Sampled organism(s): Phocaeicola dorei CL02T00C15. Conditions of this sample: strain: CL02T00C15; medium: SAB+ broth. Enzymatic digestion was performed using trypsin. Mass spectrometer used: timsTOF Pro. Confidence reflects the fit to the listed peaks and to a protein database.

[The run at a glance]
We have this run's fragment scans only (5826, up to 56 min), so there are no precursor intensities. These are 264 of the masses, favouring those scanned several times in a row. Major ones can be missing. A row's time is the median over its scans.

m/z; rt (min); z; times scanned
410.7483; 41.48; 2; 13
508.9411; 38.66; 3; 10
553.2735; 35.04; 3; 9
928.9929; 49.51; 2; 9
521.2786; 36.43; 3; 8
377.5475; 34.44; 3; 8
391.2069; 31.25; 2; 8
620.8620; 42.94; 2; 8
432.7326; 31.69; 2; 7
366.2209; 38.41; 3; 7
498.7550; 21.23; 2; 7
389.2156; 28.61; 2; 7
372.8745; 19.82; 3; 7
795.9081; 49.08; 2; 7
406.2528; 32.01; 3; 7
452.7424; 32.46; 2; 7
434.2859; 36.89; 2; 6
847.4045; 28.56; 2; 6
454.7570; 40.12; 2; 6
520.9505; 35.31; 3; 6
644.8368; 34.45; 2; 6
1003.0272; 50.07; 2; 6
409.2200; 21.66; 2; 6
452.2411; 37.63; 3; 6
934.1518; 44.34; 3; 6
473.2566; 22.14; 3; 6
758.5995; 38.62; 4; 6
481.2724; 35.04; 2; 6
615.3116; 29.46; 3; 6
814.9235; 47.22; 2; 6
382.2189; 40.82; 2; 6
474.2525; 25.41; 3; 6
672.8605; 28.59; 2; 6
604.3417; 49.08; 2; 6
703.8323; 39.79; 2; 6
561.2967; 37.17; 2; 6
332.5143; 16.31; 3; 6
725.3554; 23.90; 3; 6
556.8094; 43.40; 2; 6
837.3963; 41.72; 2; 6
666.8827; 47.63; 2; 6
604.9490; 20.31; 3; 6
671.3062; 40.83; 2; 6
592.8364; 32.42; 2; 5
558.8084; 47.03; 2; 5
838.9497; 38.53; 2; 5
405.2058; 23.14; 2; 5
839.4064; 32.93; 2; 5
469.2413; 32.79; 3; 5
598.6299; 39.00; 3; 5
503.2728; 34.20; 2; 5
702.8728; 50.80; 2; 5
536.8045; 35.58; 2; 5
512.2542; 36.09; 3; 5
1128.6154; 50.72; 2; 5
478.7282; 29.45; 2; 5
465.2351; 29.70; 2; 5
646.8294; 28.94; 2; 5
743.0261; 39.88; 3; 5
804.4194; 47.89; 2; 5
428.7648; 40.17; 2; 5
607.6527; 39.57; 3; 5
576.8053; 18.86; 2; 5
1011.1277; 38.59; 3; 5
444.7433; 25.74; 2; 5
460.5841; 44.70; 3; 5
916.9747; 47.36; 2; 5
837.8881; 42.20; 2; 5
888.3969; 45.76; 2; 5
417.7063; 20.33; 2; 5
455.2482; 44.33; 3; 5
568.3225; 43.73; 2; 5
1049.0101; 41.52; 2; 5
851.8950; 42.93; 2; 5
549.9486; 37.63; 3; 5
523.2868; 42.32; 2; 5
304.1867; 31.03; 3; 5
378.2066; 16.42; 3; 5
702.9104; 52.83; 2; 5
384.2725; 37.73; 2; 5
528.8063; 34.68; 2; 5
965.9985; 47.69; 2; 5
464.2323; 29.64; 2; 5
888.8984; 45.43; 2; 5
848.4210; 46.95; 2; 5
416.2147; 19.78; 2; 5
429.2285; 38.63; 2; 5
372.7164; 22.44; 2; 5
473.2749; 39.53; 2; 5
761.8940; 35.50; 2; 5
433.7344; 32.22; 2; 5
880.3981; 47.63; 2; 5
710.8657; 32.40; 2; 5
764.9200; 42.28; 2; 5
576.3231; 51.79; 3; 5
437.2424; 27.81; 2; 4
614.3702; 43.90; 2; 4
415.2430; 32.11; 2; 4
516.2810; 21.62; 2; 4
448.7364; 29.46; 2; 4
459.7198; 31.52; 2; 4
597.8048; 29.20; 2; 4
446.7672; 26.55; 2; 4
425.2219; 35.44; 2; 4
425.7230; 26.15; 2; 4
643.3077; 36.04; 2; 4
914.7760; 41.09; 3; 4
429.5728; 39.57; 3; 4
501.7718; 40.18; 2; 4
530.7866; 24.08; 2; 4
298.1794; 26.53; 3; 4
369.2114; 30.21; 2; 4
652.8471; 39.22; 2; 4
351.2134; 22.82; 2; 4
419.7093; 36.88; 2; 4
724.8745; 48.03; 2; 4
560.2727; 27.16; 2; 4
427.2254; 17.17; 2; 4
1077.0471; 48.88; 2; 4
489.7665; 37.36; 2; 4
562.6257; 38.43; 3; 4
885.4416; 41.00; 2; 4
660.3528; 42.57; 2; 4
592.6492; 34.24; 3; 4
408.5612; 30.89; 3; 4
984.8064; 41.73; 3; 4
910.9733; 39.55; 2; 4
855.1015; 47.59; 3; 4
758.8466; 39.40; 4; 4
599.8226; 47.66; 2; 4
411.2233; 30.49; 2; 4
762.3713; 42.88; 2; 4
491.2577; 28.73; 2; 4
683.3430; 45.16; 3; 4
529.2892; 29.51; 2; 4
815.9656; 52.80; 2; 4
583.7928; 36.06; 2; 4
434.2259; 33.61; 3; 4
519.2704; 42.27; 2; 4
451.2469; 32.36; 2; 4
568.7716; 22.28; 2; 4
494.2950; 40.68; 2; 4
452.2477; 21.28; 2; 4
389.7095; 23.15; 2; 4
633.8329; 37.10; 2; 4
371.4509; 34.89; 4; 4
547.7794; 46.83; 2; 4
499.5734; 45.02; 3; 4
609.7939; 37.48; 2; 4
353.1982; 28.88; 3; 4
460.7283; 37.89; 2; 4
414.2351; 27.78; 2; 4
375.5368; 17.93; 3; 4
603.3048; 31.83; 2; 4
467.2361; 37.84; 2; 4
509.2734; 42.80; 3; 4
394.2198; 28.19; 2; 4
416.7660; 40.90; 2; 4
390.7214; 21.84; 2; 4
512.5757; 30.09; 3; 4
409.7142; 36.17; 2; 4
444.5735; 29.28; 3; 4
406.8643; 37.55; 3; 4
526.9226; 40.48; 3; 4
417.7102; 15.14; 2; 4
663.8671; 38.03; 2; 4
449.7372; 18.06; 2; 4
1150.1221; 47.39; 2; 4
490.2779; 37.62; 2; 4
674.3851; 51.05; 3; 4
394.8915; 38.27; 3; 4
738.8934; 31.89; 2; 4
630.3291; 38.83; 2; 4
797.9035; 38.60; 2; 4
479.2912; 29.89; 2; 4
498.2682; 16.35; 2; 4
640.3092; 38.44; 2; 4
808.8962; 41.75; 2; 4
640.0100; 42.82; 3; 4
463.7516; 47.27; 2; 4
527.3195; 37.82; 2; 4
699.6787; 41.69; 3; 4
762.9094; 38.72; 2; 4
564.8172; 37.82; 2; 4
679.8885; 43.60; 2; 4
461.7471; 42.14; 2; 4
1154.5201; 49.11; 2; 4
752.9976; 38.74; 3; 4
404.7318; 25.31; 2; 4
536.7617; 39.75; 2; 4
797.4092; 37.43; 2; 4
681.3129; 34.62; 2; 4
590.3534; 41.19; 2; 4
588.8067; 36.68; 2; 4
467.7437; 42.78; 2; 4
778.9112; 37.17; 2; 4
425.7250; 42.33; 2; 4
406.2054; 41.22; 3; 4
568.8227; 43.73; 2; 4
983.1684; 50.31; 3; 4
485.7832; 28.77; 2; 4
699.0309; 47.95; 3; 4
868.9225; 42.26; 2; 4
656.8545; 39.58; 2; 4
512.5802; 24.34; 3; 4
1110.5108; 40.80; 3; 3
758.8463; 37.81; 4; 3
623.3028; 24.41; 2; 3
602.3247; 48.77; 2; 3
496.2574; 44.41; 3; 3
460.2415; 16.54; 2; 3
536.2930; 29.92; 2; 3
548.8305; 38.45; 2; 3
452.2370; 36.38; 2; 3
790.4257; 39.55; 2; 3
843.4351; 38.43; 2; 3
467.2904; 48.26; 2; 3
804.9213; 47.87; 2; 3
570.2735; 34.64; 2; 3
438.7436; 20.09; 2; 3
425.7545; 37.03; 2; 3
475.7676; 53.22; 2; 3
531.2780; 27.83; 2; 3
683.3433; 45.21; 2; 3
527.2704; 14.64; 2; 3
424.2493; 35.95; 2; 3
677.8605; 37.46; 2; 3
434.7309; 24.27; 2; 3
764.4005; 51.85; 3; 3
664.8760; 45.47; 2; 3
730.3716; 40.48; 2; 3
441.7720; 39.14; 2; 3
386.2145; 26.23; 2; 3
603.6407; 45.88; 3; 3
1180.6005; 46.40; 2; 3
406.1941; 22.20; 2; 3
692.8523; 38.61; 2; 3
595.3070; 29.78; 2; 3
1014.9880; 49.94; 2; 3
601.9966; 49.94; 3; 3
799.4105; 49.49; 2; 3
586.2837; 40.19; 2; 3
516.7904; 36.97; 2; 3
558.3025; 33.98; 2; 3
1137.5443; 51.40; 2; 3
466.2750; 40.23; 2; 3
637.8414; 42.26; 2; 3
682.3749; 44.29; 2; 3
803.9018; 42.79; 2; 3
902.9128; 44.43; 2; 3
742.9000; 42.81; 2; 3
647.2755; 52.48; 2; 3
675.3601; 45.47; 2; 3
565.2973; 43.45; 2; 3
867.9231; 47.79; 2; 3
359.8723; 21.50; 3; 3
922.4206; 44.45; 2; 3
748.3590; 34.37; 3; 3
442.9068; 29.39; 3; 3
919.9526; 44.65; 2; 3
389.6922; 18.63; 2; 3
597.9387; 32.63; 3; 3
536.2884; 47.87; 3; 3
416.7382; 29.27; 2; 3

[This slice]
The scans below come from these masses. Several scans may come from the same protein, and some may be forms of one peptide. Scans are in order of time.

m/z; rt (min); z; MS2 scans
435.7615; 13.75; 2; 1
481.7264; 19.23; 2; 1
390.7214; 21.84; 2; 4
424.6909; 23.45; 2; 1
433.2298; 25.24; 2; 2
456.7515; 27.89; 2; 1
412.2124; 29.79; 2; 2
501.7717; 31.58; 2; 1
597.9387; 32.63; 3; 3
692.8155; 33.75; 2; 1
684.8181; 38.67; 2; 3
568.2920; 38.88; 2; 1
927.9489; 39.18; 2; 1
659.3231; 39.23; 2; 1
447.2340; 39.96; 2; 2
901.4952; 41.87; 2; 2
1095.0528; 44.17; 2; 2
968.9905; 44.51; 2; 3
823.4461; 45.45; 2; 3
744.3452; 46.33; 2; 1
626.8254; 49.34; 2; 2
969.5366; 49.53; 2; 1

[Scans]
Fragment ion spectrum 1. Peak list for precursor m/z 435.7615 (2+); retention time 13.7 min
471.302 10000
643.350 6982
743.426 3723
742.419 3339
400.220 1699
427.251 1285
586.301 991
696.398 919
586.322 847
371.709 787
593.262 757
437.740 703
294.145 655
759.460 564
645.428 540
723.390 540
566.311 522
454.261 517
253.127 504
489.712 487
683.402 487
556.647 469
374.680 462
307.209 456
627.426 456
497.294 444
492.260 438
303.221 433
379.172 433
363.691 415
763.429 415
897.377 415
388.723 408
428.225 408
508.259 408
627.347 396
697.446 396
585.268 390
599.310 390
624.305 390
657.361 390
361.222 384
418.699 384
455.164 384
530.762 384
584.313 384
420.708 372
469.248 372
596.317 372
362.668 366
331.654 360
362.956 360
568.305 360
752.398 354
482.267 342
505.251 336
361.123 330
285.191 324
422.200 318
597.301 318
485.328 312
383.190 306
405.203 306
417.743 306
Identified fragments: 285.191 is b3; 371.709 is y7²⁺; 383.190 is b4-NH3; 400.220 is b4; 427.251 is precursor-NH3²⁺; 471.302 is y4; 568.305 is b6; 586.322 is y5; 643.350 is y6; 696.398 is b7; 742.419 is y7
Putative peptide: KVGDPAKR (0.99)

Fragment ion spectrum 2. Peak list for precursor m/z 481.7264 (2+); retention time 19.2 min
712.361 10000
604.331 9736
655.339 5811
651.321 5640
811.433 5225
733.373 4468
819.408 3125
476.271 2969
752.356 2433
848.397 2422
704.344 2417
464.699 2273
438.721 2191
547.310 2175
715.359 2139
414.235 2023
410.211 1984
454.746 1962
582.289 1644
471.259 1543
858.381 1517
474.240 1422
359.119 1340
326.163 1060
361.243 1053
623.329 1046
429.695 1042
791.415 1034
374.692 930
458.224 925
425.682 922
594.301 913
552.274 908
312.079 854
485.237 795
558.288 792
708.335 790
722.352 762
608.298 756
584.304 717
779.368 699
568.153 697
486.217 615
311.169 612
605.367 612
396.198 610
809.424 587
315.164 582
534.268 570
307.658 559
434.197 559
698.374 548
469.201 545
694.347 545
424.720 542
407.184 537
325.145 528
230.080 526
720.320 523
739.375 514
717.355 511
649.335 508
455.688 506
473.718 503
Identified fragments: 230.080 is b2; 359.119 is b3; 361.243 is y3; 476.271 is y4; 547.310 is y5; 604.331 is y6; 715.359 is y7-H2O; 733.373 is y7; 848.397 is y8
Putative peptide: NDEGADLTK (0.99)

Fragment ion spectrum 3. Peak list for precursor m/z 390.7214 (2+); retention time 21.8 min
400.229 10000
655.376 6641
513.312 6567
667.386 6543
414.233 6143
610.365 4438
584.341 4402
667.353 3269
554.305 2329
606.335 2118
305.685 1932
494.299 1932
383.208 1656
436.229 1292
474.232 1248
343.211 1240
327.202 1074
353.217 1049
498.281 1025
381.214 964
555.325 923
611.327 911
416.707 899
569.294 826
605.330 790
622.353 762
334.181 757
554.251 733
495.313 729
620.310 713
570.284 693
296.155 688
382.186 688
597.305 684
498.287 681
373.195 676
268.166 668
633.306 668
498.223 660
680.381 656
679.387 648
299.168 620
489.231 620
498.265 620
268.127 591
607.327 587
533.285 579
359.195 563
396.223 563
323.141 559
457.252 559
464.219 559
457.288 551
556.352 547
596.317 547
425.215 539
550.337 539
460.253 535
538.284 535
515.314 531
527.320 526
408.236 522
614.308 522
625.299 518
Identified fragments: 381.214 is y3; 494.299 is y4; 605.330 is y5-NH3; 622.353 is y5; 679.387 is y6
Putative peptide: TGQLAYK (0.90)

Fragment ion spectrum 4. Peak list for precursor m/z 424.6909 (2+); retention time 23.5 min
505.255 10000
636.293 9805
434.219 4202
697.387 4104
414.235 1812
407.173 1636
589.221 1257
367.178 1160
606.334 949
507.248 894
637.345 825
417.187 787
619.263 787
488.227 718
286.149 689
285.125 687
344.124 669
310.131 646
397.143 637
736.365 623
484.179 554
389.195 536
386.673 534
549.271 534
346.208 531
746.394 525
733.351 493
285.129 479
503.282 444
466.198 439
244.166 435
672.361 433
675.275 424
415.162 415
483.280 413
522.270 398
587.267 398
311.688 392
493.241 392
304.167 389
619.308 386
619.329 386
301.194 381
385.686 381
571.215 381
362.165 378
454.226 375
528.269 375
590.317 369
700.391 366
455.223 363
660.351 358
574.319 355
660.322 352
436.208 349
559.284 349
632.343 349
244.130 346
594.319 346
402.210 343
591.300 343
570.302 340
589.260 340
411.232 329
Identified fragments: 286.149 is y2-NH3; 344.124 is b3; 367.178 is y6²⁺; 415.162 is b4; 417.187 is y3-NH3; 434.219 is y3; 488.227 is y4-NH3; 505.255 is y4; 619.263 is y5-NH3; 636.293 is y5; 733.351 is y6
Putative peptide: DPMAMQR (0.95)

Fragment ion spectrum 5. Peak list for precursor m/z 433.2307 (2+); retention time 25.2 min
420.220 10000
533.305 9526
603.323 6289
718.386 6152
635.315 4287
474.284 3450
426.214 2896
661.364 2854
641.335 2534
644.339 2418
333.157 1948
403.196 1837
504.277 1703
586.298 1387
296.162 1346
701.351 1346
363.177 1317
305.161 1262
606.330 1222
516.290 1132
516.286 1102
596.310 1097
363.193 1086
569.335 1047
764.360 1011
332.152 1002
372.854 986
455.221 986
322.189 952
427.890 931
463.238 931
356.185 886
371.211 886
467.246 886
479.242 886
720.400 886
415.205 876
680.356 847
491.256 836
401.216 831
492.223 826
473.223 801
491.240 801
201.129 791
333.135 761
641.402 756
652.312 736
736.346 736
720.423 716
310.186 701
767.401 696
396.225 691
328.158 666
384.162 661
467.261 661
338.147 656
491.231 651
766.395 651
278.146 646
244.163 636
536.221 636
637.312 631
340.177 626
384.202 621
Identified fragments: 305.161 is a3; 333.157 is b3; 403.196 is y4-NH3; 420.220 is y4; 533.305 is y5; 644.339 is y6-NH3; 661.364 is y6; 701.351 is y7-NH3; 718.386 is y7
Putative peptide: FGQIGSTR (0.99)

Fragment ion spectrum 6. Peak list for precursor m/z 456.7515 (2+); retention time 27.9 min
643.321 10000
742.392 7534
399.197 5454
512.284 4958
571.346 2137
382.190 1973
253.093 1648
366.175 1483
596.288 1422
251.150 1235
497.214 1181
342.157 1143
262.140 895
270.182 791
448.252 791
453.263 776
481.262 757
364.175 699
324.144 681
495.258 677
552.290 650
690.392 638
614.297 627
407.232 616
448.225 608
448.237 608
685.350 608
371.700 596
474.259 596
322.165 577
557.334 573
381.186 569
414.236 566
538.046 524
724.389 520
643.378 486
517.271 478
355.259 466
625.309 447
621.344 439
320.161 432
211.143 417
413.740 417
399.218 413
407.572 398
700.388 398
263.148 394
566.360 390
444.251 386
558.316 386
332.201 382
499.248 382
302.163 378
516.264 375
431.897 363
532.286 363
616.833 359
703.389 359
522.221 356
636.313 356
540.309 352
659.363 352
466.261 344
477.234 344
Identified fragments: 251.150 is IH internal; 253.093 is HD internal; 262.140 is y2; 270.182 is b3; 322.165 is y5²⁺; 366.175 is IHD internal; 371.700 is y6²⁺; 381.186 is y3-H2O; 382.190 is MIH internal; 399.197 is y3; 448.237 is precursor-NH3²⁺; 481.262 is VMIH internal; 495.258 is y4-NH3; 497.214 is MIHD internal; 512.284 is y4; 625.309 is y5-H2O; 643.321 is y5; 724.389 is y6-H2O; 742.392 is y6
Putative peptide: GLVMIHDK (0.99)

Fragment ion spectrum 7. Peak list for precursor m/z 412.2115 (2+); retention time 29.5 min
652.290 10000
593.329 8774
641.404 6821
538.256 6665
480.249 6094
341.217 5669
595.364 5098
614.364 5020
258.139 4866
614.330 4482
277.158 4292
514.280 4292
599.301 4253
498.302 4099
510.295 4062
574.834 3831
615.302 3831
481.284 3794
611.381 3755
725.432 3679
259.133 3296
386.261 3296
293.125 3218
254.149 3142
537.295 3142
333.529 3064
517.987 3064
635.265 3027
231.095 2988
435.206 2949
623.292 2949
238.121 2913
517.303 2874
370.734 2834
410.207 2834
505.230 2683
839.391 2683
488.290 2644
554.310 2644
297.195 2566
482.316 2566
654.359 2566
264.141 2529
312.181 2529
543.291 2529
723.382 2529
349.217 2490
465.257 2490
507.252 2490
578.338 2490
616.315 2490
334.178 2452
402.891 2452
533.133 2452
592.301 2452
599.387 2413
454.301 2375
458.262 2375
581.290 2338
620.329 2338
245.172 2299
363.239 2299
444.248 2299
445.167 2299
Identified fragments: 231.095 is b2; 480.249 is y4; 593.329 is y5
Putative peptide: TEIFDAK (0.80)

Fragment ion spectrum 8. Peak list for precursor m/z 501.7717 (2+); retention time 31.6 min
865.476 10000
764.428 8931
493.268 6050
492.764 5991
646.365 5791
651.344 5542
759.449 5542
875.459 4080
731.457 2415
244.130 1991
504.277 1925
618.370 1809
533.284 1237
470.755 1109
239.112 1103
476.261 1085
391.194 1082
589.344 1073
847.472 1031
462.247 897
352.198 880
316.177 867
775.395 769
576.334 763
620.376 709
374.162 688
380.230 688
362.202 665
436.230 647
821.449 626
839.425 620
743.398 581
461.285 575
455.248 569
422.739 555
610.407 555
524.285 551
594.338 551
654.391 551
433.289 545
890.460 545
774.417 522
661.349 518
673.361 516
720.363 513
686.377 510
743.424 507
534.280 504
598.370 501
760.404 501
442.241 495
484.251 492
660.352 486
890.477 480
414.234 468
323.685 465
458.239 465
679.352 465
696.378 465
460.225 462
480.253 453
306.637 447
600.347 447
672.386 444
Identified fragments: 239.112 is b2; 244.130 is y4-NH3²⁺; 352.198 is b3; 374.162 is y3-NH3; 391.194 is y3; 492.764 is precursor-H2O²⁺; 493.268 is precursor-H2O²⁺ 13C; 504.277 is y4; 594.338 is b5-H2O; 651.344 is y5; 764.428 is y6; 847.472 is y7-H2O; 865.476 is y7
Putative peptide: HTLFITDR (0.99)

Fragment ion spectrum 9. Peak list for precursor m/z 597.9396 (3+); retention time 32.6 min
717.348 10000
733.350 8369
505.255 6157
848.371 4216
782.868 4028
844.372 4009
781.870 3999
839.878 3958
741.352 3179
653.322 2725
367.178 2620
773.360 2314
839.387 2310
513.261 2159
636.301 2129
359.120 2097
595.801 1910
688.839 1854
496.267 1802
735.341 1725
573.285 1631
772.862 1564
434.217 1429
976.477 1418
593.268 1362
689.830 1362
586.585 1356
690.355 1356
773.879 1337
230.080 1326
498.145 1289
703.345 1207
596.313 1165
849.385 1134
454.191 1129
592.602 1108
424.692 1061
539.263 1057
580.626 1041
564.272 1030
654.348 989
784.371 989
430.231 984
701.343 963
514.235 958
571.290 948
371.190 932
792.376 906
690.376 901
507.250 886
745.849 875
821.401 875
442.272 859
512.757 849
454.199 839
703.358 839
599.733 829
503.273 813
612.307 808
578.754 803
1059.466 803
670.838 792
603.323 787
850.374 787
Against scan 4, this peptide measures about 943.43 Da heavier. Shared peaks include that scan's y3, y4, y5, y6 and y6²⁺.
Identified fragments: 230.080 is b2; 359.120 is b3; 367.178 is y6²⁺; 424.692 is y7²⁺; 434.217 is y3; 505.255 is y4; 539.263 is y9²⁺; 578.754 is b11²⁺; 595.801 is y10²⁺; 636.301 is y5; 653.322 is y11²⁺; 688.839 is y12²⁺; 717.348 is y13²⁺; 733.350 is y6; 772.862 is y14-H2O²⁺; 773.360 is y14-NH3²⁺; 781.870 is y14²⁺; 839.387 is y15²⁺; 848.371 is y7; 976.477 is y8; 1059.466 is b10
Putative peptide: NDEGADLTKDPMAMQR (0.99)

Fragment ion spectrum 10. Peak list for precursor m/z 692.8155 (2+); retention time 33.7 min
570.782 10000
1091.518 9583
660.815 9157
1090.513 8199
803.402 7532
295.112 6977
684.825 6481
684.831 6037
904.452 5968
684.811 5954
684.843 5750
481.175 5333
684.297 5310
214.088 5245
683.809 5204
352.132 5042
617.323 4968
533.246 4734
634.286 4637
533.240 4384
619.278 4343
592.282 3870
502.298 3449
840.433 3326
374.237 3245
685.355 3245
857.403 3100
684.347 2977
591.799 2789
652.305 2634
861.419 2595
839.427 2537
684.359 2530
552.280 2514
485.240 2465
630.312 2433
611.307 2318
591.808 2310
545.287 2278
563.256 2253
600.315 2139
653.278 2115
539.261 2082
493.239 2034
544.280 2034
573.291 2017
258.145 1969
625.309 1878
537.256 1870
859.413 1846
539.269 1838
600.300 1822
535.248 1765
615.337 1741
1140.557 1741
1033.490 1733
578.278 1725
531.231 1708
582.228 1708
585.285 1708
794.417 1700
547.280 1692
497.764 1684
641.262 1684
Identified fragments: 258.145 is y2-NH3; 295.112 is b2; 352.132 is b3; 374.237 is y3; 481.175 is b4; 502.298 is y4; 582.228 is b5; 600.300 is y5-NH3; 617.323 is y5; 619.278 is y10²⁺; 660.815 is precursor-CH4SO²⁺; 683.809 is precursor-H2O²⁺; 684.297 is precursor-NH3²⁺; 803.402 is y6; 904.452 is y7; 1033.490 is y8; 1090.513 is y9; 1091.518 is y9 13C
Putative peptide: FM[+15.9949]GETWDQVQK (0.99)

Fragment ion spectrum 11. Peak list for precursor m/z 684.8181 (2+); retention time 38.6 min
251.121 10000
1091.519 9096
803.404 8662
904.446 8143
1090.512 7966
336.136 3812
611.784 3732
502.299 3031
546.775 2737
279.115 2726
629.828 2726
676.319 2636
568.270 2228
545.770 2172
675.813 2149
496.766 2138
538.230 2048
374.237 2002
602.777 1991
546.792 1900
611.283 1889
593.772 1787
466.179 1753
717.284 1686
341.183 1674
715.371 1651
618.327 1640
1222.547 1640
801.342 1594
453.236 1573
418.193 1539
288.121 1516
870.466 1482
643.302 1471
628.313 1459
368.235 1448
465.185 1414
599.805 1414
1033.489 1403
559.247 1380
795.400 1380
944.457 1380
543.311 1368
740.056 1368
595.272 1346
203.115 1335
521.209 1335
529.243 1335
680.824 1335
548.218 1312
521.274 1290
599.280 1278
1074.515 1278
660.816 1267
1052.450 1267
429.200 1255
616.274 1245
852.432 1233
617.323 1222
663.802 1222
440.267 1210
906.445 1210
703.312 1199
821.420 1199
Against scan 10, this peptide measures about 15.99 Da lighter. The peaks in common include that scan's y3, y4, y5, y6, y7, y8 and y9. Moved by the same mass, divided by the ion's charge: scan 10's b2 to 279.115, b3 to 336.136, b4 to 465.185, y10²⁺ to 611.283.
Identified fragments: 251.121 is a2; 279.115 is b2; 336.136 is b3; 374.237 is y3; 465.185 is b4; 502.299 is y4; 548.218 is b5-H2O; 602.777 is y10-NH3²⁺; 611.283 is y10²⁺; 617.323 is y5; 675.813 is precursor-H2O²⁺; 676.319 is precursor-H2O²⁺ 13C; 803.404 is y6; 904.446 is y7; 1033.489 is y8; 1090.512 is y9; 1091.519 is y9 13C
Putative peptide: FMGETWDQVQK (0.99)

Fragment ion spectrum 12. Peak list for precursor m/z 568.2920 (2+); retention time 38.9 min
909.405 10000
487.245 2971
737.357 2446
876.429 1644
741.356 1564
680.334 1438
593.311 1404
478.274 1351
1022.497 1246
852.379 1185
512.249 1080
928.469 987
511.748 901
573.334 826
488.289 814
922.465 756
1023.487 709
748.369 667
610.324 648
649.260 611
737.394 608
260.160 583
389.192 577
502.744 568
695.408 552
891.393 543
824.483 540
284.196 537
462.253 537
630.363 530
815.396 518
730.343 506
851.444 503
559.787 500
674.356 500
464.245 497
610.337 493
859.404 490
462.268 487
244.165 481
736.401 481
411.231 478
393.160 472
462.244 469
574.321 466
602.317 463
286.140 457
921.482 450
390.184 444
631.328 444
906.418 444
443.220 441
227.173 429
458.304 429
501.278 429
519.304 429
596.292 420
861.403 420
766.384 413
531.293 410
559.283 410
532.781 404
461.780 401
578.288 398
Identified fragments: 227.173 is b2; 284.196 is b3; 286.140 is LGD internal; 478.274 is y4; 502.744 is y10-H2O²⁺; 511.748 is y10²⁺; 512.249 is y10²⁺ 13C; 559.283 is precursor-H2O²⁺; 559.787 is precursor-NH3²⁺; 593.311 is y5; 680.334 is y6; 737.357 is y7; 852.379 is y8; 891.393 is y9-H2O; 909.405 is y9; 1022.497 is y10
Putative peptide: LLGDGSDFGVR (0.99)
Probable second peptide in the scan: LTANYDIIGR, 2+, precursor 568.31. Ions: 458.304 is y4; 573.334 is y5; 736.401 is y6; 921.482 is y8

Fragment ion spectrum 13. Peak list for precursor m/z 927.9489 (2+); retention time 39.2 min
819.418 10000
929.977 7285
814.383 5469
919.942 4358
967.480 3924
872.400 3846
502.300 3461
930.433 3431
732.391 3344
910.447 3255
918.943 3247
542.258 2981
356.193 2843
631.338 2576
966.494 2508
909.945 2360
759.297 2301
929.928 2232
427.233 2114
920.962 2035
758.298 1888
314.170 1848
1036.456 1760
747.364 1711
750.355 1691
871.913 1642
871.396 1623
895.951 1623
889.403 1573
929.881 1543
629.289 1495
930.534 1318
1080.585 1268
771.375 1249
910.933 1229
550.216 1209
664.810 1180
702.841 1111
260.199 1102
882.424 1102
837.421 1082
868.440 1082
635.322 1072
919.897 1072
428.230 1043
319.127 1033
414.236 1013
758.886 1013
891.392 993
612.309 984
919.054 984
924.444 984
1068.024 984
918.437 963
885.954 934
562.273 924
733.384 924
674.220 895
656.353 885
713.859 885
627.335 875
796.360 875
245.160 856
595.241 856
Identified fragments: 260.199 is y2; 356.193 is b3; 427.233 is b4; 502.300 is y4; 542.258 is b5; 629.289 is b6; 631.338 is y5; 732.391 is y6; 750.355 is y13²⁺; 759.297 is b7-NH3; 814.383 is y14²⁺; 819.418 is y7; 871.396 is y15²⁺; 889.403 is b8; 895.951 is precursor-CH4SO²⁺; 918.943 is precursor-H2O²⁺; 966.494 is y8
Putative peptide: LNQADSM[+15.9949]IFSTENQLK (0.99)

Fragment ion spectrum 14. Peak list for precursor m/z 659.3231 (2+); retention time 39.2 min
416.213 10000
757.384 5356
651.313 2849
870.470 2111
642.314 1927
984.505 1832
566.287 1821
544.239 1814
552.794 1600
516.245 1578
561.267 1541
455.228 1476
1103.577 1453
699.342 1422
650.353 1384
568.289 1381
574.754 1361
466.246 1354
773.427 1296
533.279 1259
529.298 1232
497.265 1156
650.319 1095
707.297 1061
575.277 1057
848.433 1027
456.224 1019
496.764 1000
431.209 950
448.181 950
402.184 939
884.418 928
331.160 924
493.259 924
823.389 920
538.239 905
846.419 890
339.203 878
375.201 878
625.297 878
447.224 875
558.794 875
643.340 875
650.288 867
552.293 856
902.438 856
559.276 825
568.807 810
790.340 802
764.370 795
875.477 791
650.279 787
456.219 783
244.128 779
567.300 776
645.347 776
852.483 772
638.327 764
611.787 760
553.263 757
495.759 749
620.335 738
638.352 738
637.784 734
Identified fragments: 375.201 is FNI internal; 416.213 is y4; 448.181 is b4; 456.219 is NINN internal; 529.298 is y5; 544.239 is b5-NH3; 561.267 is b5; 566.287 is y10²⁺; 643.340 is y6; 650.319 is precursor-H2O²⁺; 757.384 is y7; 870.470 is y8; 884.418 is b8-H2O; 902.438 is b8; 984.505 is y9
Putative peptide: GEFNINNLPDGK (0.99)

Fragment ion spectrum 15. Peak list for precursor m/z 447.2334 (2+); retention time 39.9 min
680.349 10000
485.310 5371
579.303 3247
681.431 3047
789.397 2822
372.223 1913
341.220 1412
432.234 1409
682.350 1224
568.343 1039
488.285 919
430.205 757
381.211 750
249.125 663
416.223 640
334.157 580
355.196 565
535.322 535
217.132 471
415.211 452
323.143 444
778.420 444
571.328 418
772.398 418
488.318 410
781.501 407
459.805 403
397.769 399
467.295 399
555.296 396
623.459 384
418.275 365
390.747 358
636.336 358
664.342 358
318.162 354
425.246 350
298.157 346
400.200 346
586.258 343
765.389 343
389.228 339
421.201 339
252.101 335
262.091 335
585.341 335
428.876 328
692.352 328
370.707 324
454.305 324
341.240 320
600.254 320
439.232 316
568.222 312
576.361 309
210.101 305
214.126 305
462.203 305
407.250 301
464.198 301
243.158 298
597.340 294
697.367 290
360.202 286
Identified fragments: 381.211 is y6-H2O²⁺; 415.211 is y3-NH3; 432.234 is y3; 579.303 is y4; 680.349 is y5
Putative peptide: NVTFWAR (0.85)

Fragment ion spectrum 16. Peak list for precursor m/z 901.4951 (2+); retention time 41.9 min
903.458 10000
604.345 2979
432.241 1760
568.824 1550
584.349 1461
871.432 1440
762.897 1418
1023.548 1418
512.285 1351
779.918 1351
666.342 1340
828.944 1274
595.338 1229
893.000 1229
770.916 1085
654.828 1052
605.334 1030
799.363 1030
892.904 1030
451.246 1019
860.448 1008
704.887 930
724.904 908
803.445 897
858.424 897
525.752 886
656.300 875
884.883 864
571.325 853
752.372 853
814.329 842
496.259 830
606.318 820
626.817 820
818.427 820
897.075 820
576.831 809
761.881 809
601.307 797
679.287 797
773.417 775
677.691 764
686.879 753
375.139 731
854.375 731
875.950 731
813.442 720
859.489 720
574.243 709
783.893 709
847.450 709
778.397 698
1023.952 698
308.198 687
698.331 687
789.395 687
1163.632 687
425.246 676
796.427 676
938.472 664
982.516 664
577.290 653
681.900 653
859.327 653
Identified fragments: 432.241 is y4; 512.285 is b10²⁺; 568.824 is b11²⁺; 577.290 is y5-H2O; 595.338 is b12-H2O²⁺; 604.345 is b12²⁺; 666.342 is y6; 770.916 is b15²⁺; 1023.548 is b10
Putative peptide: RIVNEPTAAALAYGLDK (0.90)

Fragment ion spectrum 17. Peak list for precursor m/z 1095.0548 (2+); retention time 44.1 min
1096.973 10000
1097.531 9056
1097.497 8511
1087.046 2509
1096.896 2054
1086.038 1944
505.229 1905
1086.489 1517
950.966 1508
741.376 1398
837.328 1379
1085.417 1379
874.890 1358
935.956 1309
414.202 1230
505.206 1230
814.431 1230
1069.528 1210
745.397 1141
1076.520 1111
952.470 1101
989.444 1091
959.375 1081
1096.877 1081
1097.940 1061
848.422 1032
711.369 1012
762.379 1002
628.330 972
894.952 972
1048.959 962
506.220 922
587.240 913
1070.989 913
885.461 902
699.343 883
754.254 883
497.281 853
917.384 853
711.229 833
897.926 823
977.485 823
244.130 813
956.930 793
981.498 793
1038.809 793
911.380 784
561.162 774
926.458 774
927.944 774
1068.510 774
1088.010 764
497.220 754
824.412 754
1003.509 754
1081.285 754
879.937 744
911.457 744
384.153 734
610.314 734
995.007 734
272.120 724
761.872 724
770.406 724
Identified fragments: no ion series assigned
Putative peptide: unassigned

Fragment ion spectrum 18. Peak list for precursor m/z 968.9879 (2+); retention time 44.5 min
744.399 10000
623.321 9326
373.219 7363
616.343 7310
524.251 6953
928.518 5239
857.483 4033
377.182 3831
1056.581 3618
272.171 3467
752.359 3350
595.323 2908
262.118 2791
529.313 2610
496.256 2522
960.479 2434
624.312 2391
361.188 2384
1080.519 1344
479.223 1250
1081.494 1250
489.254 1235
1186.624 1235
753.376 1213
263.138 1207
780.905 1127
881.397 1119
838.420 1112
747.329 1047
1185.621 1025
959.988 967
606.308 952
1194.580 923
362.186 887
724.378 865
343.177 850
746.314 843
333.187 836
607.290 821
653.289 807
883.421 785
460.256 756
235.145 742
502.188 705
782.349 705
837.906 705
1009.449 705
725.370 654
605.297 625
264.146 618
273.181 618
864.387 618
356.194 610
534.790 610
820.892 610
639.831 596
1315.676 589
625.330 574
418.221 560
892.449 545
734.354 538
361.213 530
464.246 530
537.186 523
Identified fragments: 235.145 is a2; 262.118 is NF internal; 263.138 is b2; 272.171 is y2; 356.194 is y3-NH3; 361.188 is VNF internal; 373.219 is y3; 377.182 is b3; 460.256 is VNFV internal; 496.256 is a4; 524.251 is b4; 529.313 is y5; 595.323 is a5; 616.343 is y6; 623.321 is b5; 734.354 is b6-H2O; 744.399 is y7; 752.359 is b6; 780.905 is y14²⁺; 857.483 is y8; 864.387 is b7-NH3; 881.397 is b7; 928.518 is y9; 959.988 is precursor-H2O²⁺; 960.479 is precursor-NH3²⁺; 1009.449 is b8; 1056.581 is y10; 1185.621 is y11; 1186.624 is y11 13C
Putative peptide: YVNFVEEQAIQSGVTPR (0.99)

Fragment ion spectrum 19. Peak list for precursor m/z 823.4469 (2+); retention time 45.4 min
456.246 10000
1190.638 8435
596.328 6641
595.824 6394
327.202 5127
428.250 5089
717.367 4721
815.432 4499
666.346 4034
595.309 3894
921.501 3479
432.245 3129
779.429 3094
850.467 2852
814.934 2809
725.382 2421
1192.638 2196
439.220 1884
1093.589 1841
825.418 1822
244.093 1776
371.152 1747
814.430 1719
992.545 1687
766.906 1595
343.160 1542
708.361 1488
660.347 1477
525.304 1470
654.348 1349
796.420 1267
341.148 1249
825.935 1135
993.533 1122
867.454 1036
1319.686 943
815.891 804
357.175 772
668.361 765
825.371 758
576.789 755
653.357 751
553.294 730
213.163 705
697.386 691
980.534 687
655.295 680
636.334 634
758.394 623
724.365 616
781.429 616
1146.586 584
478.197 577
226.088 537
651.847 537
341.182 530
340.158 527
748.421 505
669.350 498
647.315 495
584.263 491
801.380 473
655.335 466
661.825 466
Compared with scan 16, this peptide measures about 156.10 Da lighter. Shared peaks include that scan's y4 and y6. Shifted by that mass: that scan's b10 to 867.454 (b9 here).
Identified fragments: 213.163 is b2; 244.093 is NE internal; 327.202 is b3; 341.148 is NEP internal; 341.182 is PTAA internal; 343.160 is VNE internal; 428.250 is a4; 432.245 is y4; 439.220 is b4-NH3; 456.246 is b4; 525.304 is a5; 553.294 is b5; 595.309 is y5; 595.824 is y12²⁺; 596.328 is y12²⁺ 13C; 636.334 is b6-H2O; 654.348 is b6; 660.347 is y13²⁺; 666.346 is y6; 697.386 is a7; 708.361 is b7-NH3; 717.367 is y14²⁺; 725.382 is b7; 758.394 is y15-NH3²⁺; 766.906 is y15²⁺; 779.429 is y7; 796.420 is b8; 814.430 is precursor-H2O²⁺; 814.934 is precursor-NH3²⁺; 815.432 is precursor-NH3²⁺ 13C; 850.467 is y8; 867.454 is b9; 921.501 is y9; 980.534 is b10; 992.545 is y10; 1093.589 is y11; 1190.638 is y12; 1319.686 is y13
Putative peptide: IVNEPTAAALAYGLDK (0.99)

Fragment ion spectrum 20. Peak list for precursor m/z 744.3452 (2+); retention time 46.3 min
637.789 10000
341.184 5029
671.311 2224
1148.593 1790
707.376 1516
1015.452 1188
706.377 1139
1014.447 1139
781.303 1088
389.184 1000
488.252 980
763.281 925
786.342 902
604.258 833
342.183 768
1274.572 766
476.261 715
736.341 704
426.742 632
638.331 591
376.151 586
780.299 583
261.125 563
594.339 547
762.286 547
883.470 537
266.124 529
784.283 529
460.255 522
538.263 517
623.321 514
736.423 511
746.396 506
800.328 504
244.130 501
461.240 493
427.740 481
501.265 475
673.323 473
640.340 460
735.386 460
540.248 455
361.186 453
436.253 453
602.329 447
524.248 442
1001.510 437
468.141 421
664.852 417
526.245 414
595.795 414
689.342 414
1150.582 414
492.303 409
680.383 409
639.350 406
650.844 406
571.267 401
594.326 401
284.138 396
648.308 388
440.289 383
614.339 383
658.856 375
Identified fragments: 361.186 is y3; 376.151 is PYD internal; 524.248 is y4; 604.258 is PYDLD internal; 637.789 is y10²⁺; 671.311 is y5; 786.342 is y6; 1014.447 is y8; 1015.452 is y8 13C; 1274.572 is y10
Putative peptide: NVPYDLDFYEGR (0.99)

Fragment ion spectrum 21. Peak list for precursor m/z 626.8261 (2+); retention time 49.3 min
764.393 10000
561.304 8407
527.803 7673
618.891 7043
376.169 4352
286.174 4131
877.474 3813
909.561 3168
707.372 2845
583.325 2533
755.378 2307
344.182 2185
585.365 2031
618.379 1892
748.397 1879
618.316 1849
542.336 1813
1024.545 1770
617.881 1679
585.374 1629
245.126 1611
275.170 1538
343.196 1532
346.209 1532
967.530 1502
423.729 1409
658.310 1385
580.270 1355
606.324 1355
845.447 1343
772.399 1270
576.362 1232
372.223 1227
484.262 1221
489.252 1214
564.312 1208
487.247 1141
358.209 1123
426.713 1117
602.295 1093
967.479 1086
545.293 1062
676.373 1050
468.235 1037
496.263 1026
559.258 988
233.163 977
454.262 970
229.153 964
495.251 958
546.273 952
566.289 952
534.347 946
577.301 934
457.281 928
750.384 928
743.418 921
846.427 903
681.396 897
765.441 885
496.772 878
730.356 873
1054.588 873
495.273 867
Identified fragments: 275.170 is y2; 346.209 is y3; 358.209 is PFI internal; 376.169 is b3; 489.252 is b4; 546.273 is b5; 561.304 is y10²⁺; 618.316 is precursor-NH3²⁺; 707.372 is y6; 764.393 is y7; 877.474 is y8; 1024.545 is y9
Putative peptide: MPFIGFDVAQK (0.99)

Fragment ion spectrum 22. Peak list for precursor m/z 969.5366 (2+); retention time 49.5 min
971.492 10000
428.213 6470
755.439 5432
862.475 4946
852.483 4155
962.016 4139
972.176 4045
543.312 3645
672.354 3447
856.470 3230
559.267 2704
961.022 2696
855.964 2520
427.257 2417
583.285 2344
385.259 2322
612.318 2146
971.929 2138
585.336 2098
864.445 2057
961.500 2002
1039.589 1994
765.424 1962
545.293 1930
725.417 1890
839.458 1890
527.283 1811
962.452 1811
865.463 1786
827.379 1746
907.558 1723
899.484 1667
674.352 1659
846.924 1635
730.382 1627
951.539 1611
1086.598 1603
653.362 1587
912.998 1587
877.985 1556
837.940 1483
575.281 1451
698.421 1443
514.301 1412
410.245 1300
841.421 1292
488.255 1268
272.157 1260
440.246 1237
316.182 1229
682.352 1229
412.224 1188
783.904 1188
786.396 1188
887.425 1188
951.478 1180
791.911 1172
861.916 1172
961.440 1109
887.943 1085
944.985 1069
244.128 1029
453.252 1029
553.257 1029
Identified fragments: 385.259 is y3; 412.224 is b5-H2O; 514.301 is y4; 543.312 is b6; 585.336 is y5; 672.354 is b7; 698.421 is y6; 755.439 is y7; 786.396 is b9; 899.484 is b10; 912.998 is y19²⁺; 961.022 is precursor-NH3²⁺; 1039.589 is y10
Putative peptide: IAGSTLEGGLGNIGLAEPLR (0.99)

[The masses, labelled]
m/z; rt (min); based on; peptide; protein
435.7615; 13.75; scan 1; KVGDPAKR; dnaK
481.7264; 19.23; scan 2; NDEGADLTK; dnaK
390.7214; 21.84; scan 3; TGQLAYK; Lipoprotein (A0AAE4LYW5)
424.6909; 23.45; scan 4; DPMAMQR; dnaK
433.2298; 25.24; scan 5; FGQIGSTR; META domain-containing protein (A0A5C6L7N7)
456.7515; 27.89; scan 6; GLVMIHDK; Lipoprotein (A0AAE4LYW5)
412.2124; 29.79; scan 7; TEIFDAK (uncertain); Lipoprotein (A0AAE4LYW5), if the peptide is right
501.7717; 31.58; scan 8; HTLFITDR; Lipoprotein (A0AAE4LYW5)
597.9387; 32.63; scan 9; NDEGADLTKDPMAMQR; dnaK
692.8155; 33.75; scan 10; FM[+15.9949]GETWDQVQK; dnaK
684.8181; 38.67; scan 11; FMGETWDQVQK; dnaK
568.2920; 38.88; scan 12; LLGDGSDFGVR; rfbA
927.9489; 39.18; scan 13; LNQADSM[+15.9949]IFSTENQLK; dnaK
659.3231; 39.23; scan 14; GEFNINNLPDGK; TonB-dependent receptor (A0A5M5ZRU8)
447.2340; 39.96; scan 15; NVTFWAR; Lipoprotein (A0AAE4LYW5)
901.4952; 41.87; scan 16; RIVNEPTAAALAYGLDK; dnaK
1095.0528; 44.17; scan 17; unassigned; -
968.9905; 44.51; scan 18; YVNFVEEQAIQSGVTPR; Lipoprotein (A0AAE4LYW5)
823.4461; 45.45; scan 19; IVNEPTAAALAYGLDK; dnaK
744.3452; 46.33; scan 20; NVPYDLDFYEGR; Lipoprotein (A0AAE4LYW5)
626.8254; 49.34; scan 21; MPFIGFDVAQK; META domain-containing protein (A0A5C6L7N7)
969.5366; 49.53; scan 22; IAGSTLEGGLGNIGLAEPLR; DUF4249 domain-containing protein (A0AA37KHF0)

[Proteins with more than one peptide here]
- Scans 1, 2, 4, 9, 10, 11, 13, 16 and 19: 8 peptides of Chaperone protein DnaK (dnaK, A0A076IPJ1). These scans cover residues 49-56, 72-82, 165-181, 240-255 and 530-545 of its 639 residues.
- Scans 3, 6, 8, 15, 18 and 20: 6 peptides of Lipoprotein (RVH45_23635, A0AAE4LYW5). These scans cover residues 103-109, 529-536, 538-554, 606-624 and 668-675 of its 691 residues. Scan 7 may belong here too.
- Scans 5 and 21: 2 peptides of META domain-containing protein (FSA04_10150, A0A5C6L7N7). These scans cover residues 51-61 and 88-95 of its 263 residues.